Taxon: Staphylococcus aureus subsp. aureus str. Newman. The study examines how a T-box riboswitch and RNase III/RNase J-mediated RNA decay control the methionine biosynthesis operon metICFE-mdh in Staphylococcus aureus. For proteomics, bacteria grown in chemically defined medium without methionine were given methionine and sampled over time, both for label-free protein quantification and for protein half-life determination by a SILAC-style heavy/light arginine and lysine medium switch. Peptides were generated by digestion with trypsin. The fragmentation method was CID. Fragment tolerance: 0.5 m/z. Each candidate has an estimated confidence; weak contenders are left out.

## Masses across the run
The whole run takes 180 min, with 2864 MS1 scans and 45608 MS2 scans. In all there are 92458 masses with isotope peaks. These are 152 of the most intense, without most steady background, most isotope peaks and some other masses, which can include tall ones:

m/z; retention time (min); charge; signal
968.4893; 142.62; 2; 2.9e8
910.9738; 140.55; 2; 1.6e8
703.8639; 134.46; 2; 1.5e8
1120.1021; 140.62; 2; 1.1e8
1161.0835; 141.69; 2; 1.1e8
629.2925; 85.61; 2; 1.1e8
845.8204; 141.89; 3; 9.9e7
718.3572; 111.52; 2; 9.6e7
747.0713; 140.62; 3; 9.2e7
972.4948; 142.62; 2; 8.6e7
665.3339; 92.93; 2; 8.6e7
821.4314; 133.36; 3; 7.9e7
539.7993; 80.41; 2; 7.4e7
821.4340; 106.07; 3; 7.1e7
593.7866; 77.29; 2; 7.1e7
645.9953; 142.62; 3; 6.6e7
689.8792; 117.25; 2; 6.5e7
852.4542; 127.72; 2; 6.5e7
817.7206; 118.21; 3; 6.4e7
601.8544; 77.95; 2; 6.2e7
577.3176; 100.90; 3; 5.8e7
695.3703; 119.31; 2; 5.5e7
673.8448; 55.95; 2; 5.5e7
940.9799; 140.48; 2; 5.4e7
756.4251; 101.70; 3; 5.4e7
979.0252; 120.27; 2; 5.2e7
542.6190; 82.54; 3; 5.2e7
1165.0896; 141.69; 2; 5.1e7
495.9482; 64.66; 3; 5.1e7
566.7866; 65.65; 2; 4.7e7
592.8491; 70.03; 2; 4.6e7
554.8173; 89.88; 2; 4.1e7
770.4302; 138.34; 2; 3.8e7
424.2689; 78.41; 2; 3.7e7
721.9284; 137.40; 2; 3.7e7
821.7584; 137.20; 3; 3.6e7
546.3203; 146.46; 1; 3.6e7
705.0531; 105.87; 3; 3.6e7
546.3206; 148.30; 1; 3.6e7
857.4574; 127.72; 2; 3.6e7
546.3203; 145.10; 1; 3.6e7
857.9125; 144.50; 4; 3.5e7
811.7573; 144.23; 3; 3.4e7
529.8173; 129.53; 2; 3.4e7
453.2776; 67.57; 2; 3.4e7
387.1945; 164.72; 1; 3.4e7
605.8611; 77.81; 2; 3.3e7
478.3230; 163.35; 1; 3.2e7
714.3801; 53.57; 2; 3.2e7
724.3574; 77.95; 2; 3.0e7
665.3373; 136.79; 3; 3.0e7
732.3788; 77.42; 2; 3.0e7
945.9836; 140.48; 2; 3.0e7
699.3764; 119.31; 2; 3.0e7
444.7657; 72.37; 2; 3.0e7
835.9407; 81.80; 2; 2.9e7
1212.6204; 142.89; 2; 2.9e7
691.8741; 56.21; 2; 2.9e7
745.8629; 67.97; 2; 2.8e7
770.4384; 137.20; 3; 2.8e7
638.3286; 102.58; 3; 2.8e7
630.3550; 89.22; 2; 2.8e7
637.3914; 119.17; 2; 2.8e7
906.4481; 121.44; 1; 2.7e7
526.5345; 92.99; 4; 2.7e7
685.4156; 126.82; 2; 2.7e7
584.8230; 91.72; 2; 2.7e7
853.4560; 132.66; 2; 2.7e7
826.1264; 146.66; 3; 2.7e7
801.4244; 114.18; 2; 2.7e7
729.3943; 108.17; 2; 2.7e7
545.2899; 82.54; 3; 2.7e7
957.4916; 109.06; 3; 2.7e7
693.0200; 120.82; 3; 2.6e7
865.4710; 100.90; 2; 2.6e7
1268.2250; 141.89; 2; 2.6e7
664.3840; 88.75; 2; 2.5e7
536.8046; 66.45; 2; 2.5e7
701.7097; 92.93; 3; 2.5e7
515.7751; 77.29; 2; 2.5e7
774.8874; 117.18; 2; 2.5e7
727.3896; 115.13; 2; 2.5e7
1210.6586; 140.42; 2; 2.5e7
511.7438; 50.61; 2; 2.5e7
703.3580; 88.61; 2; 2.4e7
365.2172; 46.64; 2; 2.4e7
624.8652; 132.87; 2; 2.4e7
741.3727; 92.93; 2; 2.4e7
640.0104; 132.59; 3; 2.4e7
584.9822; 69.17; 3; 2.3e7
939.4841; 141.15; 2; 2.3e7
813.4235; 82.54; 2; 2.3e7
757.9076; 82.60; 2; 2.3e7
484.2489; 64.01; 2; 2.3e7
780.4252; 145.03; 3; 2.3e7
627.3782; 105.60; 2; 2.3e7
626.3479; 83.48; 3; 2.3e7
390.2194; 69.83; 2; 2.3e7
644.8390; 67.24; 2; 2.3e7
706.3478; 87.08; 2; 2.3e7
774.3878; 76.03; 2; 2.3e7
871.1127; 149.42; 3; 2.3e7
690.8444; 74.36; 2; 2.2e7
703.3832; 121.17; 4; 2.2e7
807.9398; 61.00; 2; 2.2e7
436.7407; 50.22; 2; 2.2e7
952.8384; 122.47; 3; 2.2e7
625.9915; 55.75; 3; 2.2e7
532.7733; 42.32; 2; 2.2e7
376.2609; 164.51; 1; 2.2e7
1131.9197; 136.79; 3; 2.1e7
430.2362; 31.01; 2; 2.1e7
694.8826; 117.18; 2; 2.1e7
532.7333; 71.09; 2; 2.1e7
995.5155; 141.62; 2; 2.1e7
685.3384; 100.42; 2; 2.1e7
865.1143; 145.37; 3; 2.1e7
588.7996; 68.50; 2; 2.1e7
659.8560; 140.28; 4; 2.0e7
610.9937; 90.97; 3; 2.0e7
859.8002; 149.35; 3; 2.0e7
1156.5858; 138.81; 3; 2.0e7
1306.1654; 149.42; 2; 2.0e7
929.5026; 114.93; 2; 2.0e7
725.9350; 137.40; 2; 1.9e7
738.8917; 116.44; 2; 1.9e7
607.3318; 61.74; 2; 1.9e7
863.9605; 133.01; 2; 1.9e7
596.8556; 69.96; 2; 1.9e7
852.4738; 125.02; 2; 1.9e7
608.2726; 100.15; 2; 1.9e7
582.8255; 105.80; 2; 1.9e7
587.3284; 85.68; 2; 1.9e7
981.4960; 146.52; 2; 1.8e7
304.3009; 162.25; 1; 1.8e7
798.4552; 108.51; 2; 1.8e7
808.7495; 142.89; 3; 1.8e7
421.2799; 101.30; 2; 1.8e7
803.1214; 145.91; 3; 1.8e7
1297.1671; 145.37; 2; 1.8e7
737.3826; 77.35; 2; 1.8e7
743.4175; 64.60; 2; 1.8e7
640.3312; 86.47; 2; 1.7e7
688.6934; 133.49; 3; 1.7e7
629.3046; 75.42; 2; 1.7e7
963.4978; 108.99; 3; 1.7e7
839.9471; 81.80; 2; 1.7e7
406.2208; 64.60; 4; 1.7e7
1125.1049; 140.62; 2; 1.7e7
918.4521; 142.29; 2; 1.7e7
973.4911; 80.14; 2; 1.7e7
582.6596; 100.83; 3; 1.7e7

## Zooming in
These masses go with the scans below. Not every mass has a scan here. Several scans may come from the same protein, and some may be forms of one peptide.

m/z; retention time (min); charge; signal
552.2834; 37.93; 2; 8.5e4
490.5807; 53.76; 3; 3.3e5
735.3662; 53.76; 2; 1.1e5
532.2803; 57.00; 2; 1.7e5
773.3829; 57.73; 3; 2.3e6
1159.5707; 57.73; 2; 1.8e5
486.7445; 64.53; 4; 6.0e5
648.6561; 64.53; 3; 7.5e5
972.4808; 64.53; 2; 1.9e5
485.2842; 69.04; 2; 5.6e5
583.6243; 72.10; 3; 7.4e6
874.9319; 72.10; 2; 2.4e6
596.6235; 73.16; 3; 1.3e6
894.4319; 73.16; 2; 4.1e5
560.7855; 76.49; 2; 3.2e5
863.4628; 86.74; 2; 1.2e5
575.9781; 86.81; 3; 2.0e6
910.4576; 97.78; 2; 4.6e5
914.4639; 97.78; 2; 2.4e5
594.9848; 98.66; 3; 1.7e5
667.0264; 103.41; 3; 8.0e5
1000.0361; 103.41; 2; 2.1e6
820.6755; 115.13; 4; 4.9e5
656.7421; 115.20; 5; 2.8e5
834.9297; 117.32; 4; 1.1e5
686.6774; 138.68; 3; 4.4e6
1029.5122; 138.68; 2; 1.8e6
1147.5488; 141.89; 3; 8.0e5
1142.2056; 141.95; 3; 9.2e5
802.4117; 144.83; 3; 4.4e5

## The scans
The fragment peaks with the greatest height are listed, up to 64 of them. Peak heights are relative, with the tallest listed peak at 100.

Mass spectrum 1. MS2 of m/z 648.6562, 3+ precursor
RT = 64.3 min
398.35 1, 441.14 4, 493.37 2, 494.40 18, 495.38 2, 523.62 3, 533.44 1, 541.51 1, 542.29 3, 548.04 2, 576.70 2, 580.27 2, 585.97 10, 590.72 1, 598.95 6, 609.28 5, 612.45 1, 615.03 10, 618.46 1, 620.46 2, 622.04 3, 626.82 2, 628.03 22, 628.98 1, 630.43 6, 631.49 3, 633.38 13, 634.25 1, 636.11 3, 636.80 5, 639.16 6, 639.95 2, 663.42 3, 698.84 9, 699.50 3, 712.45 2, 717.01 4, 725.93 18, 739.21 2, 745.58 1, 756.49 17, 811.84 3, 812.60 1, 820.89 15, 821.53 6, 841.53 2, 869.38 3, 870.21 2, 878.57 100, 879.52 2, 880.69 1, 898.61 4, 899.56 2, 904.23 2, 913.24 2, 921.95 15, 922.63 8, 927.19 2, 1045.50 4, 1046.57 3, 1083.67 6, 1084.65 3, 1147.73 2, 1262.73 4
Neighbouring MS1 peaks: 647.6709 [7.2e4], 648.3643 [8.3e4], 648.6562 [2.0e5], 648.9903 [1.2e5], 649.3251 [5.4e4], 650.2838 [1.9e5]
Identified fragments: 494.40 y(4) | 609.28 y(5) | 598.95 y(9)^2+ | 663.42 y(10)^2+ | 698.84 y(11)^2+ | 756.49 y(12)^2+ | 820.89 y(13)^2+ | 878.57 y(14)^2+ | 585.97 y(14)^3+ | 921.95 y(15)^2+ | 615.03 y(15)^3+ | 725.93 b(12)^2+ | 495.38 y(4) isotope
Top hit: TSDEDAEWEK[Label:13C(6)15N(2)]K[Label:13C(6)15N(2)]DPLVR[Label:13C(6)15N(4)] 99%

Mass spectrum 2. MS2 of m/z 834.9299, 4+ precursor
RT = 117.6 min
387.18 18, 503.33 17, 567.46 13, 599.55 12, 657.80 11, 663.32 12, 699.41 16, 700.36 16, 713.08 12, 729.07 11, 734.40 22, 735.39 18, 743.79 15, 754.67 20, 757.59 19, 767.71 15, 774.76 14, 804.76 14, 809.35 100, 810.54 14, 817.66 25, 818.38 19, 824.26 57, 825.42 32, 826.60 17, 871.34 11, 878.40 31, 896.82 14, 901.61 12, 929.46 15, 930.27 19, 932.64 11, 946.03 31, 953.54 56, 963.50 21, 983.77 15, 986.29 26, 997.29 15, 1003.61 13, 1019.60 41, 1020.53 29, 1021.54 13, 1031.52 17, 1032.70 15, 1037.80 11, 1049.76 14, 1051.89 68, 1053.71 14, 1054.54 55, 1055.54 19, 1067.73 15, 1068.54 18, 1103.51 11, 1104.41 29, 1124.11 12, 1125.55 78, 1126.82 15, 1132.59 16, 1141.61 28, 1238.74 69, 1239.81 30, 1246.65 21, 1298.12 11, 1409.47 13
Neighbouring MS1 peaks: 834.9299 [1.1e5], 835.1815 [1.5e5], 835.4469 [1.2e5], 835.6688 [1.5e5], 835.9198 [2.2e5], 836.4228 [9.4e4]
Identified fragments: -
Top hit: not identified

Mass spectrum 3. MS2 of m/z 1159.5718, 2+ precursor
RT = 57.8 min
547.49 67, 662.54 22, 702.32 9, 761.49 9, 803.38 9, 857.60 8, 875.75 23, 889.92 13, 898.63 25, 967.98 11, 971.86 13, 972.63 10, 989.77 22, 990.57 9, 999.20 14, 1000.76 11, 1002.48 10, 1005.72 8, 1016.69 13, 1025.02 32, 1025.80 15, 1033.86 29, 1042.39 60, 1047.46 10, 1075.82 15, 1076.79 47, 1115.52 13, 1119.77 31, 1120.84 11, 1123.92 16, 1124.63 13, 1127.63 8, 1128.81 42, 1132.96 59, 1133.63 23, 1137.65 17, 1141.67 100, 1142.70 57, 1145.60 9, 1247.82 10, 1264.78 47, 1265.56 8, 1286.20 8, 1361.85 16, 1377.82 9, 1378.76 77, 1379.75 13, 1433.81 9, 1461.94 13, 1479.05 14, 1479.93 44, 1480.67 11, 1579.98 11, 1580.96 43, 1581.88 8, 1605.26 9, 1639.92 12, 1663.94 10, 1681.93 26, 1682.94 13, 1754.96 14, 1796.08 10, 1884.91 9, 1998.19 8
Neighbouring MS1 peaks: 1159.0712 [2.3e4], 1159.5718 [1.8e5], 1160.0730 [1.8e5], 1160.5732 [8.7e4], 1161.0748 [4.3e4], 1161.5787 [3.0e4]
Identified fragments: 547.49 y(4) | 662.54 y(5) | 761.49 y(6) | 875.75 y(7) | 989.77 y(8) | 1076.79 y(9) | 1264.78 y(11) | 1378.76 y(12) | 1479.93 y(13) | 1580.96 y(14) | 1681.93 y(15) | 1796.08 y(16) | 898.63 y(16)^2+ | 999.20 y(18)^2+ | 1042.39 y(19)^2+ | 1884.91 b(18) | 1998.19 b(19) | 857.60 y(7)-H2O | 1247.82 y(11)-NH3 | 1361.85 y(12)-NH3 | 1461.94 y(13)-H2O | 1663.94 y(15)-H2O | 1137.65 b(11)-H2O | 1639.92 b(16)-NH3 | 1754.96 b(17)-NH3 | 1127.63 a(11) | 990.57 y(8) isotope | 1379.75 y(12) isotope | 1581.88 y(14) isotope | 1682.94 y(15) isotope
Top hit: SFSSNNTTTNTSSNNVDILK[Label:13C(6)15N(2)]R[Label:13C(6)15N(4)] 99%

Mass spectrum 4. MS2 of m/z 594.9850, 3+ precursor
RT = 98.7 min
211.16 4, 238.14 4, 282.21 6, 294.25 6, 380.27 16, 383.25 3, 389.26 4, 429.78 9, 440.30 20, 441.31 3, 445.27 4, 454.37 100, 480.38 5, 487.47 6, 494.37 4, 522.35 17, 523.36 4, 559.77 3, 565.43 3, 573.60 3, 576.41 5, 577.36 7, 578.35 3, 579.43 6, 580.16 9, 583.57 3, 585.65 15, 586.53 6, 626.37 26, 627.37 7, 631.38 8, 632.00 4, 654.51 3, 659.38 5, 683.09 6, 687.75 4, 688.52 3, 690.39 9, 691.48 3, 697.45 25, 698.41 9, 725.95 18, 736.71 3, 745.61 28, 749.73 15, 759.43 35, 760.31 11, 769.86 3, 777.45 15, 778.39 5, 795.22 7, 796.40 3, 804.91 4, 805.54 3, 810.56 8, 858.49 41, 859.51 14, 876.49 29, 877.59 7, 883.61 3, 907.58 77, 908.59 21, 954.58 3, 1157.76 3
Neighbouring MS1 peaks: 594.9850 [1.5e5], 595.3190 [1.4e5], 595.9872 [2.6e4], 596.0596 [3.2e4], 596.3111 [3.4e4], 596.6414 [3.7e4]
Identified fragments: 383.25 y(3) | 440.30 y(4) | 626.37 y(5) | 697.45 y(6) | 810.56 y(7) | 907.58 y(8) | 454.37 y(8)^2+ | 631.38 y(12)^2+ | 745.61 y(14)^2+ | 795.22 y(15)^2+ | 522.35 b(4) | 690.39 b(6) | 777.45 b(7) | 876.49 b(8) | 487.47 b(9)^2+ | 1157.76 b(11) | 579.43 b(11)^2+ | 804.91 b(15)^2+ | 759.43 b(7)-H2O | 858.49 b(8)-H2O | 429.78 b(8)-H2O^2+ | 494.37 a(4) | 441.31 y(4) isotope | 523.36 b(4) isotope | 627.37 y(5) isotope | 691.48 b(6) isotope | 698.41 y(6) isotope | 760.31 b(7)-H2O isotope | 778.39 b(7) isotope | 859.51 b(8)-H2O isotope | 877.59 b(8) isotope | 908.59 y(8) isotope
Top hit: [Carbamidomethyl]-HVDLPASVPLAWGAHR 60% / H[Carbamidomethyl]VDLPASVPLAWGAHR 30%
Localization is not certain.

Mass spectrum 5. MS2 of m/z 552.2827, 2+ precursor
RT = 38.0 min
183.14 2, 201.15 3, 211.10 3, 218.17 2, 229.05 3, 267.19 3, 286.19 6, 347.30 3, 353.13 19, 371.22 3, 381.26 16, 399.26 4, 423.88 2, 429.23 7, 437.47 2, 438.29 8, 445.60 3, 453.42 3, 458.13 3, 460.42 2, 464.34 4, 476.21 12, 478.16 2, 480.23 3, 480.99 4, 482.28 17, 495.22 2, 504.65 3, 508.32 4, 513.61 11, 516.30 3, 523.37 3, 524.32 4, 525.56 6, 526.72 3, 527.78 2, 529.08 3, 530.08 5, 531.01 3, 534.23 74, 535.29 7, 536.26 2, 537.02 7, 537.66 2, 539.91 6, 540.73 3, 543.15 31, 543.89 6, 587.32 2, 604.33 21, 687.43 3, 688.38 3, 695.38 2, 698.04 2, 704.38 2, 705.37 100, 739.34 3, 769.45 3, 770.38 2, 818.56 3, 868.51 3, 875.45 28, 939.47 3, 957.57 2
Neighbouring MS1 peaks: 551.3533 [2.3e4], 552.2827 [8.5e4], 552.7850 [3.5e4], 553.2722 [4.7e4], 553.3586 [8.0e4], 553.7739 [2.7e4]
Identified fragments: 218.17 y(2) | 347.30 y(3) | 476.21 y(4) | 604.33 y(5) | 705.37 y(6) | 353.13 y(6)^2+ | 875.45 y(8) | 438.29 y(8)^2+ | 229.05 b(2) | 286.19 b(3) | 399.26 b(4) | 587.32 y(5)-NH3 | 687.43 y(6)-H2O | 688.38 y(6)-NH3 | 211.10 b(2)-H2O | 381.26 b(4)-H2O | 482.28 b(5)-H2O | 739.34 b(7)-H2O | 868.51 b(8)-H2O | 939.47 b(9)-H2O | 371.22 a(4) | 543.15 precursor-H2O^2+
Top hit: EVGLTQEEAK 99%

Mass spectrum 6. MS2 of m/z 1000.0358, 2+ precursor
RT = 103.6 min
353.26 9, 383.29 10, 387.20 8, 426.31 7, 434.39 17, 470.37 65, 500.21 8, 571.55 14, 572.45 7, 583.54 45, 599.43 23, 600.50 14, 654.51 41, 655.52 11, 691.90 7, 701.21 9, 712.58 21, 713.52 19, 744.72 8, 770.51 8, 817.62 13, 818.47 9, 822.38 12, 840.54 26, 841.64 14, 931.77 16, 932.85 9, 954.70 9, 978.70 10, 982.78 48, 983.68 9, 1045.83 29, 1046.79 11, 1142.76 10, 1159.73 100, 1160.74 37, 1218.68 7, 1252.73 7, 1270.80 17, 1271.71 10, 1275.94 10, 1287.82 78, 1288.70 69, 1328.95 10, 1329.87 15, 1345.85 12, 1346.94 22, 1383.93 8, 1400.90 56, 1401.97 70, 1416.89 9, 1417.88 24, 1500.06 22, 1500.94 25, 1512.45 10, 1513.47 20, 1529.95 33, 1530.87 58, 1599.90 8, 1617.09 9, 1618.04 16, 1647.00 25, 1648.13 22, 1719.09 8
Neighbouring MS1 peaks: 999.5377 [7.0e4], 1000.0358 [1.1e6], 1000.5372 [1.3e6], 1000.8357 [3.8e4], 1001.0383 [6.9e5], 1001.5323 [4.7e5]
Identified fragments: 383.29 y(3) | 470.37 y(4) | 583.54 y(5) | 654.51 y(6) | 817.62 y(7) | 931.77 y(8) | 1159.73 y(10) | 1287.82 y(11) | 1400.90 y(12) | 701.21 y(12)^2+ | 1500.06 y(13) | 1647.00 y(14) | 353.26 b(4) | 599.43 b(6) | 712.58 b(7) | 840.54 b(8) | 954.70 b(9) | 1345.85 b(12) | 1416.89 b(13) | 1529.95 b(14) | 1617.09 b(15) | 1142.76 y(10)-NH3 | 1270.80 y(11)-NH3 | 1383.93 y(12)-NH3 | 691.90 y(12)-H2O^2+ | 1599.90 b(15)-NH3 | 571.55 a(6) | 655.52 y(6) isotope | 841.64 b(8) isotope | 932.85 y(8) isotope | 1160.74 y(10) isotope | 1271.71 y(11)-NH3 isotope | 1288.70 y(11) isotope | 1500.94 y(13) isotope | 1648.13 y(14) isotope
Top hit: APAIFVIQNNNYAISTPR[Label:13C(6)15N(4)] 99%

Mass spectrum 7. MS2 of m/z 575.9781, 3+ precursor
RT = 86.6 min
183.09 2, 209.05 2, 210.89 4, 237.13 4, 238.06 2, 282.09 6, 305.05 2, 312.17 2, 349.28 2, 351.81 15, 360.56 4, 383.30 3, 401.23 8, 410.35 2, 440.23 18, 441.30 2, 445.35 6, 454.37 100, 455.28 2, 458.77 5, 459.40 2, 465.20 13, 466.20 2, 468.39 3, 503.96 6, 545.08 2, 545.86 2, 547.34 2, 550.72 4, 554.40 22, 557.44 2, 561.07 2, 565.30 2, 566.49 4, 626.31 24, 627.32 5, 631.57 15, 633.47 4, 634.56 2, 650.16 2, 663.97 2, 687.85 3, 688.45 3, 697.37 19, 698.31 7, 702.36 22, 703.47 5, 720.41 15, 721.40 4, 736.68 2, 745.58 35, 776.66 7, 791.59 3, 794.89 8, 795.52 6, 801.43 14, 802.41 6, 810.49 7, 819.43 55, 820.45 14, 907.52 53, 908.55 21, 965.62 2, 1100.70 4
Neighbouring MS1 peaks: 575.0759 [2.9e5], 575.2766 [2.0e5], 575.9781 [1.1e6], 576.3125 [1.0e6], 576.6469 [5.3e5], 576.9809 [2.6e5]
Identified fragments: 312.17 y(2) | 383.30 y(3) | 440.23 y(4) | 626.31 y(5) | 697.37 y(6) | 349.28 y(6)^2+ | 810.49 y(7) | 907.52 y(8) | 454.37 y(8)^2+ | 503.96 y(9)^2+ | 631.57 y(12)^2+ | 687.85 y(13)^2+ | 745.58 y(14)^2+ | 794.89 y(15)^2+ | 237.13 b(2) | 465.20 b(4) | 633.47 b(6) | 720.41 b(7) | 819.43 b(8) | 458.77 b(9)^2+ | 1100.70 b(11) | 550.72 b(11)^2+ | 702.36 b(7)-H2O | 351.81 b(7)-H2O^2+ | 801.43 b(8)-H2O | 401.23 b(8)-H2O^2+ | 441.30 y(4) isotope | 466.20 b(4) isotope | 627.32 y(5) isotope | 634.56 b(6) isotope | 698.31 y(6) isotope | 703.47 b(7)-H2O isotope | 721.40 b(7) isotope | 802.41 b(8)-H2O isotope | 820.45 b(8) isotope | 908.55 y(8) isotope
Top hit: HVDLPASVPLAWGAHR 99%

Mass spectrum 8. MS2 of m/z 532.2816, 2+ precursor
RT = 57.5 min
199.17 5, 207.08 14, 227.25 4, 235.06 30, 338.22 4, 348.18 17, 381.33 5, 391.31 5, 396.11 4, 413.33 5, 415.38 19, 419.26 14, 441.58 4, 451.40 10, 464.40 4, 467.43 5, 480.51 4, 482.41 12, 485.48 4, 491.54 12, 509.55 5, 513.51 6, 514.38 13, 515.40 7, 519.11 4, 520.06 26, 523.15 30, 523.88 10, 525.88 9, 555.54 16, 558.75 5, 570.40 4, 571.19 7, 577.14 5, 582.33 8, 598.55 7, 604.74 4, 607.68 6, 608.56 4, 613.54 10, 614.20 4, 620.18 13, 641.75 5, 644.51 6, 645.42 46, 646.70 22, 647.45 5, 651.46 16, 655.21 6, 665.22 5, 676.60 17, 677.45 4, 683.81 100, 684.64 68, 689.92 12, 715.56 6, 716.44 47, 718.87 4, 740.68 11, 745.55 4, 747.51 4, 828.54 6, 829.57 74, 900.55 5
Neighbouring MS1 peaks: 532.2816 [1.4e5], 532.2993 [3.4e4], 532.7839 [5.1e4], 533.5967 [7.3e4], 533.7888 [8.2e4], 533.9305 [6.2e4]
Identified fragments: 381.33 y(3) | 482.41 y(4) | 645.42 y(5) | 716.44 y(6) | 829.57 y(7) | 415.38 y(7)^2+ | 900.55 y(8) | 235.06 b(2) | 348.18 b(3) | 419.26 b(4) | 582.33 b(5) | 464.40 y(4)-H2O | 207.08 a(2) | 523.15 precursor-H2O^2+
Top hit: YALAYTPEK[Label:13C(6)15N(2)] 99%

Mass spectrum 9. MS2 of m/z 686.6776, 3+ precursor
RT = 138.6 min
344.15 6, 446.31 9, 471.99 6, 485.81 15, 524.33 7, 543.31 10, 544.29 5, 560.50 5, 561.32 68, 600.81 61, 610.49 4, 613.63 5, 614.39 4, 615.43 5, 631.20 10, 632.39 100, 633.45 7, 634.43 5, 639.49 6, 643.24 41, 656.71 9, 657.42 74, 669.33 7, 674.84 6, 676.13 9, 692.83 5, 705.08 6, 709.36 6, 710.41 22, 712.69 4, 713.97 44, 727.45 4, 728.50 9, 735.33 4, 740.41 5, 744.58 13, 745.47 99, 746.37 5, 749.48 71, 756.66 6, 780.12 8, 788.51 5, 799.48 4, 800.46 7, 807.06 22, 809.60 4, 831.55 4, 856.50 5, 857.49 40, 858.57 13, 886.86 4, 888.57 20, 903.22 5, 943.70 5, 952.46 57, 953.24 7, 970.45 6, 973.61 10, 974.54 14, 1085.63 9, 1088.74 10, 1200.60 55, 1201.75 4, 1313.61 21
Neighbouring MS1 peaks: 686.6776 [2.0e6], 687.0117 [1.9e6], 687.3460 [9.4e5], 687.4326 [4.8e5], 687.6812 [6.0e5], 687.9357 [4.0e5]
Identified fragments: 446.31 y(3) | 561.32 y(4) | 632.39 y(5) | 745.47 y(6) | 858.57 y(7) | 973.61 y(8) | 1088.74 y(9) | 674.84 y(11)^2+ | 524.33 b(4) | 639.49 b(5) | 857.49 b(7) | 970.45 b(8) | 485.81 b(8)^2+ | 1085.63 b(9) | 1200.60 b(10) | 600.81 b(10)^2+ | 1313.61 b(11) | 657.42 b(11)^2+ | 713.97 b(12)^2+ | 749.48 b(13)^2+ | 807.06 b(14)^2+ | 888.57 b(15)^2+ | 952.46 b(16)^2+ | 615.43 y(5)-NH3 | 727.45 y(6)-H2O | 728.50 y(6)-NH3 | 740.41 b(13)-H2O^2+ | 543.31 b(9)^2+ or y(4)-H2O | 710.41 b(6) or y(12)^2+ | 633.45 y(5) isotope | 746.37 y(6) isotope
Top hit: R[Label:13C(6)15N(4)]EEVDAFLDDIIADYQK[Label:13C(6)15N(2)] 99%

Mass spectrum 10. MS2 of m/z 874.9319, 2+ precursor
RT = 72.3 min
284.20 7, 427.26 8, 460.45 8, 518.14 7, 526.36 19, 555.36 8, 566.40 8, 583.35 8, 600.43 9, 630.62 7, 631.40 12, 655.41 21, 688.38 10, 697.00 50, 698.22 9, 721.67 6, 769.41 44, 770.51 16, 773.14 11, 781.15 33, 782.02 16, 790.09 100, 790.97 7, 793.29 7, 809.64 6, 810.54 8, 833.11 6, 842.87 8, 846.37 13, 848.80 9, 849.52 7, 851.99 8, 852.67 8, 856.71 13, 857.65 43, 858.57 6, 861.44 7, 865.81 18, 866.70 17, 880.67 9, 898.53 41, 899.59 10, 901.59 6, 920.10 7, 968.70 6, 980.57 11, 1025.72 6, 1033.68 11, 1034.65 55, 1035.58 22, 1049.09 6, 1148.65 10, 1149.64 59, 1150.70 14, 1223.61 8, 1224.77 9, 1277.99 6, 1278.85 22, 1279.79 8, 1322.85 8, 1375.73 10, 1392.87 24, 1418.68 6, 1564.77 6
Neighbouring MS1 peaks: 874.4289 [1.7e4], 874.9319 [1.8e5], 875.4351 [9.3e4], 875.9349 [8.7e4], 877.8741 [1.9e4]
Identified fragments: 427.26 y(3) | 526.36 y(4) | 655.41 y(5) | 769.41 y(6) | 898.53 y(7) | 1034.65 y(8) | 518.14 y(8)^2+ | 1149.64 y(9) | 1278.85 y(10) | 1392.87 y(11) | 697.00 y(11)^2+ | 790.09 y(12)^2+ | 846.37 y(13)^2+ | 600.43 b(5) | 980.57 b(8) | 1223.61 b(10) | 1564.77 b(13) | 566.40 y(9)-H2O^2+ | 1375.73 y(11)-NH3 | 781.15 y(12)-H2O^2+ | 583.35 b(5)-NH3 | 1418.68 b(12)-NH3 | 865.81 precursor-H2O^2+ | 770.51 y(6) isotope | 899.59 y(7) isotope | 1035.58 y(8) isotope | 1150.70 y(9) isotope | 1279.79 y(10) isotope
Top hit: GLWNEDK[Label:13C(6)15N(2)]ENEVIER[Label:13C(6)15N(4)] 99%

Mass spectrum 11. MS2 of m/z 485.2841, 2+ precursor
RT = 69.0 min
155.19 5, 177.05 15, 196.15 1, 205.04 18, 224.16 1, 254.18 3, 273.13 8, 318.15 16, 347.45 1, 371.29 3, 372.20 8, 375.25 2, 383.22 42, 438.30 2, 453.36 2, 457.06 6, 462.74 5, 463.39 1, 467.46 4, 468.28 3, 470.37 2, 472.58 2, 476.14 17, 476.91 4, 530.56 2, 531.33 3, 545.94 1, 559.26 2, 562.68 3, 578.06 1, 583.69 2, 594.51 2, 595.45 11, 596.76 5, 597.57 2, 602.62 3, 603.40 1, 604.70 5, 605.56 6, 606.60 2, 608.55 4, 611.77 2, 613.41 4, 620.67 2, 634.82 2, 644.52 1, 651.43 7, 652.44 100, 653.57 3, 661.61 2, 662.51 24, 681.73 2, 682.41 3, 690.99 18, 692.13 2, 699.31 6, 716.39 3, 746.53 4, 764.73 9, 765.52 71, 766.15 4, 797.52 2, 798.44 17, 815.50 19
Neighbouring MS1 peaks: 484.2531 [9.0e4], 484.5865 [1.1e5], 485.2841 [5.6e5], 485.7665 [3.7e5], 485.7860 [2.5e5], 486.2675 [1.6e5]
Identified fragments: 155.19 y(1) | 254.18 y(2) | 595.45 y(5) | 652.44 y(6) | 765.52 y(7) | 383.22 y(7)^2+ | 205.04 b(2) | 318.15 b(3) | 375.25 b(4) | 716.39 b(7) | 815.50 b(8) | 699.31 b(7)-NH3 | 797.52 b(8)-H2O | 798.44 b(8)-NH3 | 177.05 a(2) | 476.14 precursor-H2O^2+ | 653.57 y(6) isotope
Top hit: GFLGNNIVK[Label:13C(6)15N(2)] 99%

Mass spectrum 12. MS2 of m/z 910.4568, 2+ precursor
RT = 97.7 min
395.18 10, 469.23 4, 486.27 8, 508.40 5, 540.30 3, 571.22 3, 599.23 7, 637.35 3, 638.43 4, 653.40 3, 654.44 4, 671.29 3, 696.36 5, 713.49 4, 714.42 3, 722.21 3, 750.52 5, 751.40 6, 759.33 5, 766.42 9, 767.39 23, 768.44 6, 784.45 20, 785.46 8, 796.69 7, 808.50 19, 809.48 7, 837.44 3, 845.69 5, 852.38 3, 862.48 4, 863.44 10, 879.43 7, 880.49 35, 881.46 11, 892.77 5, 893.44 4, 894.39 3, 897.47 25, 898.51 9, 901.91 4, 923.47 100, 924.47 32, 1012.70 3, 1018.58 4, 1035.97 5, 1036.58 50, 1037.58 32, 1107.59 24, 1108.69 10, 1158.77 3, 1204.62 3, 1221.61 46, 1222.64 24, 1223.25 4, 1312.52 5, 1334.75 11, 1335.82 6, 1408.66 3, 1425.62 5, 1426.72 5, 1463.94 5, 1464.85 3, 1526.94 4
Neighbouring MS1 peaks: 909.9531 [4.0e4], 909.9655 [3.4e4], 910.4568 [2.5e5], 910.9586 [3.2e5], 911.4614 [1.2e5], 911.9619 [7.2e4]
Identified fragments: 395.18 y(3) | 508.40 y(4) | 637.35 y(5) | 751.40 y(6) | 808.50 y(7) | 1221.61 y(11) | 1334.75 y(12) | 1463.94 y(13) | 486.27 b(4) | 599.23 b(5) | 714.42 b(6) | 785.46 b(7) | 898.51 b(8) | 1312.52 b(12) | 1425.62 b(13) | 1018.58 y(9)-NH3 | 1204.62 y(11)-NH3 | 469.23 b(4)-NH3 | 696.36 b(6)-H2O | 767.39 b(7)-H2O | 880.49 b(8)-H2O | 1408.66 b(13)-NH3 | 809.48 y(7) isotope | 1222.64 y(11) isotope | 1335.82 y(12) isotope | 1464.85 y(13) isotope
Top hit: LNEEIDAINGNEITFK 99%

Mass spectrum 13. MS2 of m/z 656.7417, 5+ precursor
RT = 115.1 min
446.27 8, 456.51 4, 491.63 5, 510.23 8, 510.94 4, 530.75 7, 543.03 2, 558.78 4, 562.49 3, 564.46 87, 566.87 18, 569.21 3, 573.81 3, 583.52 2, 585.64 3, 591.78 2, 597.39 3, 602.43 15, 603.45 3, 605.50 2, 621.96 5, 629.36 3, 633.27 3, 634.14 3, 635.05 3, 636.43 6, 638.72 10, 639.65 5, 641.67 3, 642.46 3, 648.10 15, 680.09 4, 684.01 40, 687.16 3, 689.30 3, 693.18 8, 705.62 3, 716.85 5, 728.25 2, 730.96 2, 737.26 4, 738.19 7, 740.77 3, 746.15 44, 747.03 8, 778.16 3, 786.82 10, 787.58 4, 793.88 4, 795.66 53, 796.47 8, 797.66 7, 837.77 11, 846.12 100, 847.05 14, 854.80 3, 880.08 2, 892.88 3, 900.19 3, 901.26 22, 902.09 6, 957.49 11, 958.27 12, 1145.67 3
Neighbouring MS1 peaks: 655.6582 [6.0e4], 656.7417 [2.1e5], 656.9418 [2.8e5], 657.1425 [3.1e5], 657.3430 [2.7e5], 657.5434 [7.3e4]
Identified fragments: 566.87 y(10)^2+ | 602.43 y(11)^2+ | 684.01 y(12)^2+ | 846.12 y(15)^2+ | 564.46 y(15)^3+ | 446.27 b(4) | 746.15 b(13)^2+ | 795.66 b(14)^2+ | 901.26 b(16)^2+ | 957.49 b(17)^2+ | 638.72 b(11)^2+ or b(17)^3+ | 786.82 b(14)-H2O^2+ or b(14)-NH3^2+
Top hit: KGFIPVNDKFETNVPNIYAIGDIATSHYR 99%

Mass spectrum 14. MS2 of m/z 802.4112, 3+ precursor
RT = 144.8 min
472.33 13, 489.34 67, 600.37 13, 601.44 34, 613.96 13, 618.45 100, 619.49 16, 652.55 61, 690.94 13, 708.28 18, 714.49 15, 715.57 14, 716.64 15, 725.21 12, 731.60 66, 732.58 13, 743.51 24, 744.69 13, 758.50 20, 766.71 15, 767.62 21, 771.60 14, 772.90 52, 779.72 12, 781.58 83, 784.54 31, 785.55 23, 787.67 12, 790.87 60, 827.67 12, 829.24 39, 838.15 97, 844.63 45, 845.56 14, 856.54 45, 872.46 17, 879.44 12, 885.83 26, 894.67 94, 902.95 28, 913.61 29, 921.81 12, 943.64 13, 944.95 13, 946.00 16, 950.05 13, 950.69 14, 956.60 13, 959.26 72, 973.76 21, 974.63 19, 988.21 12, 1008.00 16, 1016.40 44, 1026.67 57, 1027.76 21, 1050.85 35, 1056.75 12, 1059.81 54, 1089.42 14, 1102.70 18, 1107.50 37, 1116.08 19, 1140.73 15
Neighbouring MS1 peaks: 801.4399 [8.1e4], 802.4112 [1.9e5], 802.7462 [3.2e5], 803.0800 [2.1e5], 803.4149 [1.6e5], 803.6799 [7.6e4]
Identified fragments: 489.34 y(4) | 618.45 y(5) | 731.60 y(6) | 844.63 y(7) | 973.76 y(8) | 1102.70 y(9) | 743.51 b(6) | 856.54 b(7) | 913.61 b(8) | 1026.67 b(9) | 1140.73 b(10) | 652.55 b(11)^2+ | 781.58 b(13)^2+ | 838.15 b(14)^2+ | 894.67 b(15)^2+ | 959.26 b(16)^2+ | 1016.40 b(17)^2+ | 1059.81 b(18)^2+ | 472.33 y(4)-NH3 | 714.49 y(6)-NH3 | 956.60 y(8)-NH3 | 619.49 y(5) isotope | 732.58 y(6) isotope | 744.69 b(6) isotope | 845.56 y(7) isotope | 1027.76 b(9) isotope
Top hit: HFMVDILGLNYEELLENSIR 99%

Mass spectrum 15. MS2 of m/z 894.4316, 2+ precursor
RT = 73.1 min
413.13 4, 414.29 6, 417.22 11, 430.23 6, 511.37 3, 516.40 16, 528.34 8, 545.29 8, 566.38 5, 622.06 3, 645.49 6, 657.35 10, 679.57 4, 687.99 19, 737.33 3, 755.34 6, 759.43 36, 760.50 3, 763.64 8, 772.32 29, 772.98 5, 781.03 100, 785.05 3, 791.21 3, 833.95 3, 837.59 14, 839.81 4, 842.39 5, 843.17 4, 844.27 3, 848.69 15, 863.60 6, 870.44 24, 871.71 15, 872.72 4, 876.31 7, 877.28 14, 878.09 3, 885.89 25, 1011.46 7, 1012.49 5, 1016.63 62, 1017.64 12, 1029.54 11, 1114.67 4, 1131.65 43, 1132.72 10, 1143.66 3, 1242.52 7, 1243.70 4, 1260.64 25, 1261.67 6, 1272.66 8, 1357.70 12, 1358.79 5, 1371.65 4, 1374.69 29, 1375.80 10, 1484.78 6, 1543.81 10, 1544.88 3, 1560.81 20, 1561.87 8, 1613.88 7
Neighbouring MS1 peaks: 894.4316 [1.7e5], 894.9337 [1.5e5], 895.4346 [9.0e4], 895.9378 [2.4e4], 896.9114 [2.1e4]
Identified fragments: 417.22 y(3) | 516.40 y(4) | 645.49 y(5) | 759.43 y(6) | 1016.63 y(8) | 1131.65 y(9) | 566.38 y(9)^2+ | 1260.64 y(10) | 1374.69 y(11) | 687.99 y(11)^2+ | 1560.81 y(12) | 781.03 y(12)^2+ | 837.59 y(13)^2+ | 414.29 b(3) | 528.34 b(4) | 657.35 b(5) | 772.32 b(6) | 1029.54 b(8) | 1143.66 b(9) | 1272.66 b(10) | 1371.65 b(11) | 1484.78 b(12) | 1613.88 b(13) | 870.44 y(7)-H2O | 1114.67 y(9)-NH3 | 1357.70 y(11)-NH3 | 1543.81 y(12)-NH3 | 511.37 b(4)-NH3 | 755.34 b(6)-NH3 | 1011.46 b(8)-H2O | 760.50 y(6) isotope | 1017.64 y(8) isotope | 1132.72 y(9) isotope | 1261.67 y(10) isotope | 1358.79 y(11)-NH3 isotope | 1375.80 y(11) isotope | 1544.88 y(12)-NH3 isotope | 1561.87 y(12) isotope
Top hit: [Carbamidomethyl]-GLWNEDKENEVIER 85%

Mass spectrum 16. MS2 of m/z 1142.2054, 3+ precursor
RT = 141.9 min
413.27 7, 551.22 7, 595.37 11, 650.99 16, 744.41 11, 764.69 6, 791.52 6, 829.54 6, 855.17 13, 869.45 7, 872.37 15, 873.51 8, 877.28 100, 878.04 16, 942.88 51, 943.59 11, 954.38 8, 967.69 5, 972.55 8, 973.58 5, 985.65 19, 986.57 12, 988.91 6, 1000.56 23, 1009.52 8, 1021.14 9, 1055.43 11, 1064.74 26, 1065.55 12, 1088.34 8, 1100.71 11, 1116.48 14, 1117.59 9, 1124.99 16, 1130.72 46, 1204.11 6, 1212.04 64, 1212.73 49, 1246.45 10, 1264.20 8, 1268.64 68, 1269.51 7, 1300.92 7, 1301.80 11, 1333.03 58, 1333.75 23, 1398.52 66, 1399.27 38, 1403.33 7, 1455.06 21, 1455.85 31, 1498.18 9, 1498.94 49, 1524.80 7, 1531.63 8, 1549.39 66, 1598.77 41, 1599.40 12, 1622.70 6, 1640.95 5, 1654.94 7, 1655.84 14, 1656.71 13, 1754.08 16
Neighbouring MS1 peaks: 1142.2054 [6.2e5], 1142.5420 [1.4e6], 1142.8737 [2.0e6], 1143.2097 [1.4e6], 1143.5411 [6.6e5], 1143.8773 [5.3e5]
Identified fragments: 972.55 y(7) | 1100.71 y(8) | 650.99 y(10)^2+ | 1655.84 y(13) | 877.28 y(14)^2+ | 942.88 y(15)^2+ | 1064.74 y(17)^2+ | 1212.04 y(19)^2+ | 1333.03 y(21)^2+ | 1398.52 y(22)^2+ | 1455.06 y(23)^2+ | 1498.18 y(24)^2+ | 791.52 y(6)-H2O | 954.38 y(7)-H2O | 413.27 b(4)-NH3 | 744.41 b(7)-NH3 | 872.37 b(8)-H2O | 1116.48 b(10)-H2O | 1524.80 b(13)-NH3 | 873.51 b(8)-H2O isotope | 973.58 y(7) isotope | 1117.59 b(10)-H2O isotope | 1656.71 y(13) isotope
Top hit: QTVTSLMEIMYEDMPQNLAEQYEIYKEK 90%

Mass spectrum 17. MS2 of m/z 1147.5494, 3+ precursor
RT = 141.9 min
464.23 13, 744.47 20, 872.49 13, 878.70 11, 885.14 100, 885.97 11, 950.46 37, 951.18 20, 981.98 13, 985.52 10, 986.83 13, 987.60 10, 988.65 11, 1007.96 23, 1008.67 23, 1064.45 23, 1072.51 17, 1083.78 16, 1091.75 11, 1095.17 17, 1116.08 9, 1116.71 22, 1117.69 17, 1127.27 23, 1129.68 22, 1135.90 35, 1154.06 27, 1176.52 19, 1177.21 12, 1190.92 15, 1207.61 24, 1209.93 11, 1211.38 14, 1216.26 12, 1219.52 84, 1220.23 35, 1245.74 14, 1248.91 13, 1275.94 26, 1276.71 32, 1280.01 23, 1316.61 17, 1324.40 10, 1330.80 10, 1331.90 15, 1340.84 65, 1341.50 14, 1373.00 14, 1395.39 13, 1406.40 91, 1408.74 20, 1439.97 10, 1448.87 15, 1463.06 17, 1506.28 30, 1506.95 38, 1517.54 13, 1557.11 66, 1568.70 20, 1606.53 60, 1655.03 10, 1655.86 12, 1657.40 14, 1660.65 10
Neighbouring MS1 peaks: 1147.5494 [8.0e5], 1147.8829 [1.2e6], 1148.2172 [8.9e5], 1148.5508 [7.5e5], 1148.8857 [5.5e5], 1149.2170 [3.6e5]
Compared with scan 16, the neutral mass is about 16.03 Da heavier. Moved by the same mass, divided by the ion's charge: scan 16's y(7) to 988.65, y(8) to 1116.71, y(14)^2+ to 885.14, y(15)^2+ to 950.46, y(17)^2+ to 1072.51.
Identified fragments: 988.65 y(7) | 1116.71 y(8) | 1245.74 y(9) | 1316.61 y(10) | 885.14 y(14)^2+ | 950.46 y(15)^2+ | 1007.96 y(16)^2+ | 1072.51 y(17)^2+ | 1219.52 y(19)^2+ | 1340.84 y(21)^2+ | 1406.40 y(22)^2+ | 1463.06 y(23)^2+ | 1506.28 y(24)^2+ | 1557.11 y(25)^2+ | 1606.53 y(26)^2+ | 1373.00 b(23)^2+ | 872.49 b(8)-H2O | 985.52 b(9)-H2O | 1408.74 b(12)-H2O | 1154.06 y(18)^2+ or b(20)-H2O^2+ | 1117.69 y(8) isotope
Top hit: QTVTSLMEIMYEDMPQNLAEQYEIYK[Label:13C(6)15N(2)]EK[Label:13C(6)15N(2)] 99%

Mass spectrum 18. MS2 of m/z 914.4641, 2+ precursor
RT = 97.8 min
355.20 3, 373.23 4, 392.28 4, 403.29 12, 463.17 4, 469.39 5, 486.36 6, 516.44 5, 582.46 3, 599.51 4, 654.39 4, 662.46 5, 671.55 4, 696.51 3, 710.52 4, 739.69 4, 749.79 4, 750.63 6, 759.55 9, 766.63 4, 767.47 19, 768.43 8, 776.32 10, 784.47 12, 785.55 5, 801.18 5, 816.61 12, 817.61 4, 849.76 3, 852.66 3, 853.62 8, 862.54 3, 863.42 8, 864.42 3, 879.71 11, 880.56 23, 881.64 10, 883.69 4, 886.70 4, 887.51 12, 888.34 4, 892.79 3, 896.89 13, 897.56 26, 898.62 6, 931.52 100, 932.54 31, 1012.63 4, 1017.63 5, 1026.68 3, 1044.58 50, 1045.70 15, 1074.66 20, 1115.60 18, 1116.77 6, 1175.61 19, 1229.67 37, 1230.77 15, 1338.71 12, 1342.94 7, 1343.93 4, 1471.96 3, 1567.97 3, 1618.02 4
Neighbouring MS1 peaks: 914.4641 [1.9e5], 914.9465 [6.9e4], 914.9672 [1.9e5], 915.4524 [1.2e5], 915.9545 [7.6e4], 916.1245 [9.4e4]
Compared with scan 12, the neutral mass is about 8.01 Da heavier. The peaks in common include scan 12's b(4) and b(5). Moved by the same mass: that scan's y(3) to 403.29, y(4) to 516.44, y(6) to 759.55, y(7) to 816.61, y(11) to 1229.67.
Identified fragments: 403.29 y(3) | 516.44 y(4) | 759.55 y(6) | 816.61 y(7) | 1229.67 y(11) | 1342.94 y(12) | 1471.96 y(13) | 801.18 y(14)^2+ | 486.36 b(4) | 599.51 b(5) | 1012.63 b(9) | 1026.68 y(9)-NH3 | 469.39 b(4)-NH3 | 582.46 b(5)-NH3 | 696.51 b(6)-H2O | 767.47 b(7)-H2O | 880.56 b(8)-H2O | 817.61 y(7) isotope | 881.64 b(8)-H2O isotope | 1230.77 y(11) isotope | 1343.93 y(12) isotope
Top hit: LNEEIDAINGNEITFK[Label:13C(6)15N(2)] 99%

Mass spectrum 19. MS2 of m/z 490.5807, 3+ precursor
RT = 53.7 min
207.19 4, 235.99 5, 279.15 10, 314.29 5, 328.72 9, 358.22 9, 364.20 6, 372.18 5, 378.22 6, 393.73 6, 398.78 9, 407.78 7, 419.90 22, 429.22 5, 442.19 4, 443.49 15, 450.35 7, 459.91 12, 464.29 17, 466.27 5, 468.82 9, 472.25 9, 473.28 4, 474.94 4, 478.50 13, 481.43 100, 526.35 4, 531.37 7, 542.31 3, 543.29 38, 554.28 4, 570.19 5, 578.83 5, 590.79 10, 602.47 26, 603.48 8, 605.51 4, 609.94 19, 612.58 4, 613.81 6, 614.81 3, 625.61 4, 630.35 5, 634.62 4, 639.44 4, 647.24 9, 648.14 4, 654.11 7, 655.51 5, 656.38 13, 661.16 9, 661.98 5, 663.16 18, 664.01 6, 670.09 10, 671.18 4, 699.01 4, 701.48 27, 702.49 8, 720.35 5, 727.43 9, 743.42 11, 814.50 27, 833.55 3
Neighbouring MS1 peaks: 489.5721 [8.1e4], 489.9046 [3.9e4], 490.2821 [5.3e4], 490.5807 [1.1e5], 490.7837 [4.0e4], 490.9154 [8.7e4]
Identified fragments: 314.29 y(2) | 429.22 y(3) | 543.29 y(4) | 656.38 y(5) | 328.72 y(5)^2+ | 727.43 y(6) | 364.20 y(6)^2+ | 531.37 b(4) | 630.35 b(5) | 743.42 b(6) | 814.50 b(7) | 407.78 b(7)^2+ | 464.29 b(8)^2+ | 578.83 b(10)^2+ | 398.78 b(7)-H2O^2+
Top hit: TYHEVIAINDER[Label:13C(6)15N(4)] 99%

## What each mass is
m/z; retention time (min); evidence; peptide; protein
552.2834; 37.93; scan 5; EVGLTQEEAK; SAV1341
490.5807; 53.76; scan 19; TYHEVIAINDER[Label:13C(6)15N(4)]; cdr
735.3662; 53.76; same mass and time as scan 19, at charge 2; TYHEVIAINDER[Label:13C(6)15N(4)]; cdr
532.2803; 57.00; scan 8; YALAYTPEK[Label:13C(6)15N(2)]; cdr
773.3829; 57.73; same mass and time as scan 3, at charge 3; SFSSNNTTTNTSSNNVDILK[Label:13C(6)15N(2)]R[Label:13C(6)15N(4)]; gpsB
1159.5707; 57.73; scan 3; SFSSNNTTTNTSSNNVDILK[Label:13C(6)15N(2)]R[Label:13C(6)15N(4)]; gpsB
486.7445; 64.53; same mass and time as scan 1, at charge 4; TSDEDAEWEK[Label:13C(6)15N(2)]K[Label:13C(6)15N(2)]DPLVR[Label:13C(6)15N(4)]; pdhA
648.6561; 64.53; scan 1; TSDEDAEWEK[Label:13C(6)15N(2)]K[Label:13C(6)15N(2)]DPLVR[Label:13C(6)15N(4)]; pdhA
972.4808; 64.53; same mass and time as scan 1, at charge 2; TSDEDAEWEK[Label:13C(6)15N(2)]K[Label:13C(6)15N(2)]DPLVR[Label:13C(6)15N(4)]; pdhA
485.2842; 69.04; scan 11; GFLGNNIVK[Label:13C(6)15N(2)]; cdr
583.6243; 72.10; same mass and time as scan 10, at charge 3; GLWNEDK[Label:13C(6)15N(2)]ENEVIER[Label:13C(6)15N(4)]; pdhA
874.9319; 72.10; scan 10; GLWNEDK[Label:13C(6)15N(2)]ENEVIER[Label:13C(6)15N(4)]; pdhA
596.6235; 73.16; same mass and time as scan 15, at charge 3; [Carbamidomethyl]-GLWNEDKENEVIER; pdhA
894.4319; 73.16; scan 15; [Carbamidomethyl]-GLWNEDKENEVIER; pdhA
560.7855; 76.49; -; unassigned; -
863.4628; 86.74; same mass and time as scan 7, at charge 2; HVDLPASVPLAWGAHR; cdr
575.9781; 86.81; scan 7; HVDLPASVPLAWGAHR; cdr
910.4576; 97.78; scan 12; LNEEIDAINGNEITFK; cdr (or a close relative)
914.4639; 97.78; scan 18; LNEEIDAINGNEITFK[Label:13C(6)15N(2)]; cdr (or a close relative)
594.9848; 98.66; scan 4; [Carbamidomethyl]-HVDLPASVPLAWGAHR (site uncertain); cdr
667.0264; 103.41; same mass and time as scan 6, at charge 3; APAIFVIQNNNYAISTPR[Label:13C(6)15N(4)]; pdhA
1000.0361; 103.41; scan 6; APAIFVIQNNNYAISTPR[Label:13C(6)15N(4)]; pdhA
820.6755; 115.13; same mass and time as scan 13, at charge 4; KGFIPVNDKFETNVPNIYAIGDIATSHYR; cdr
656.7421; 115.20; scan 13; KGFIPVNDKFETNVPNIYAIGDIATSHYR; cdr
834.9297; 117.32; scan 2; unassigned; -
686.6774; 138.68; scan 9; R[Label:13C(6)15N(4)]EEVDAFLDDIIADYQK[Label:13C(6)15N(2)]; gpsB
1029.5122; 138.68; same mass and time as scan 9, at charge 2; R[Label:13C(6)15N(4)]EEVDAFLDDIIADYQK[Label:13C(6)15N(2)]; gpsB
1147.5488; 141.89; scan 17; QTVTSLMEIMYEDMPQNLAEQYEIYK[Label:13C(6)15N(2)]EK[Label:13C(6)15N(2)]; pdhA
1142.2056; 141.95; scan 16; QTVTSLMEIMYEDMPQNLAEQYEIYKEK; pdhA
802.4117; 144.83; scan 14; HFMVDILGLNYEELLENSIR; Uncharacterized protein (A0A0H3KGE4)

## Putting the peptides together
- Scans 1, 6, 10, 15, 16 and 17: 4 peptides of Pyruvate dehydrogenase E1 component subunit alpha (pdhA, P60089). These scans cover residues 195-212, 285-300, 309-322 and 340-367 of its 370 residues.
- Scans 3 and 9: 2 peptides of Cell cycle protein GpsB (gpsB, A6QGZ6). These scans cover residues 28-44 and 83-103 of its 114 residues.
- Scans 4, 7, 8, 11, 12, 13, 18 and 19: 6 peptides of Coenzyme A disulfide reductase (cdr, A6QFI1). These scans cover residues 58-66, 77-88, 208-223, 256-300 and 319-327 of its 438 residues. 1 of the peptides could also come from a close relative.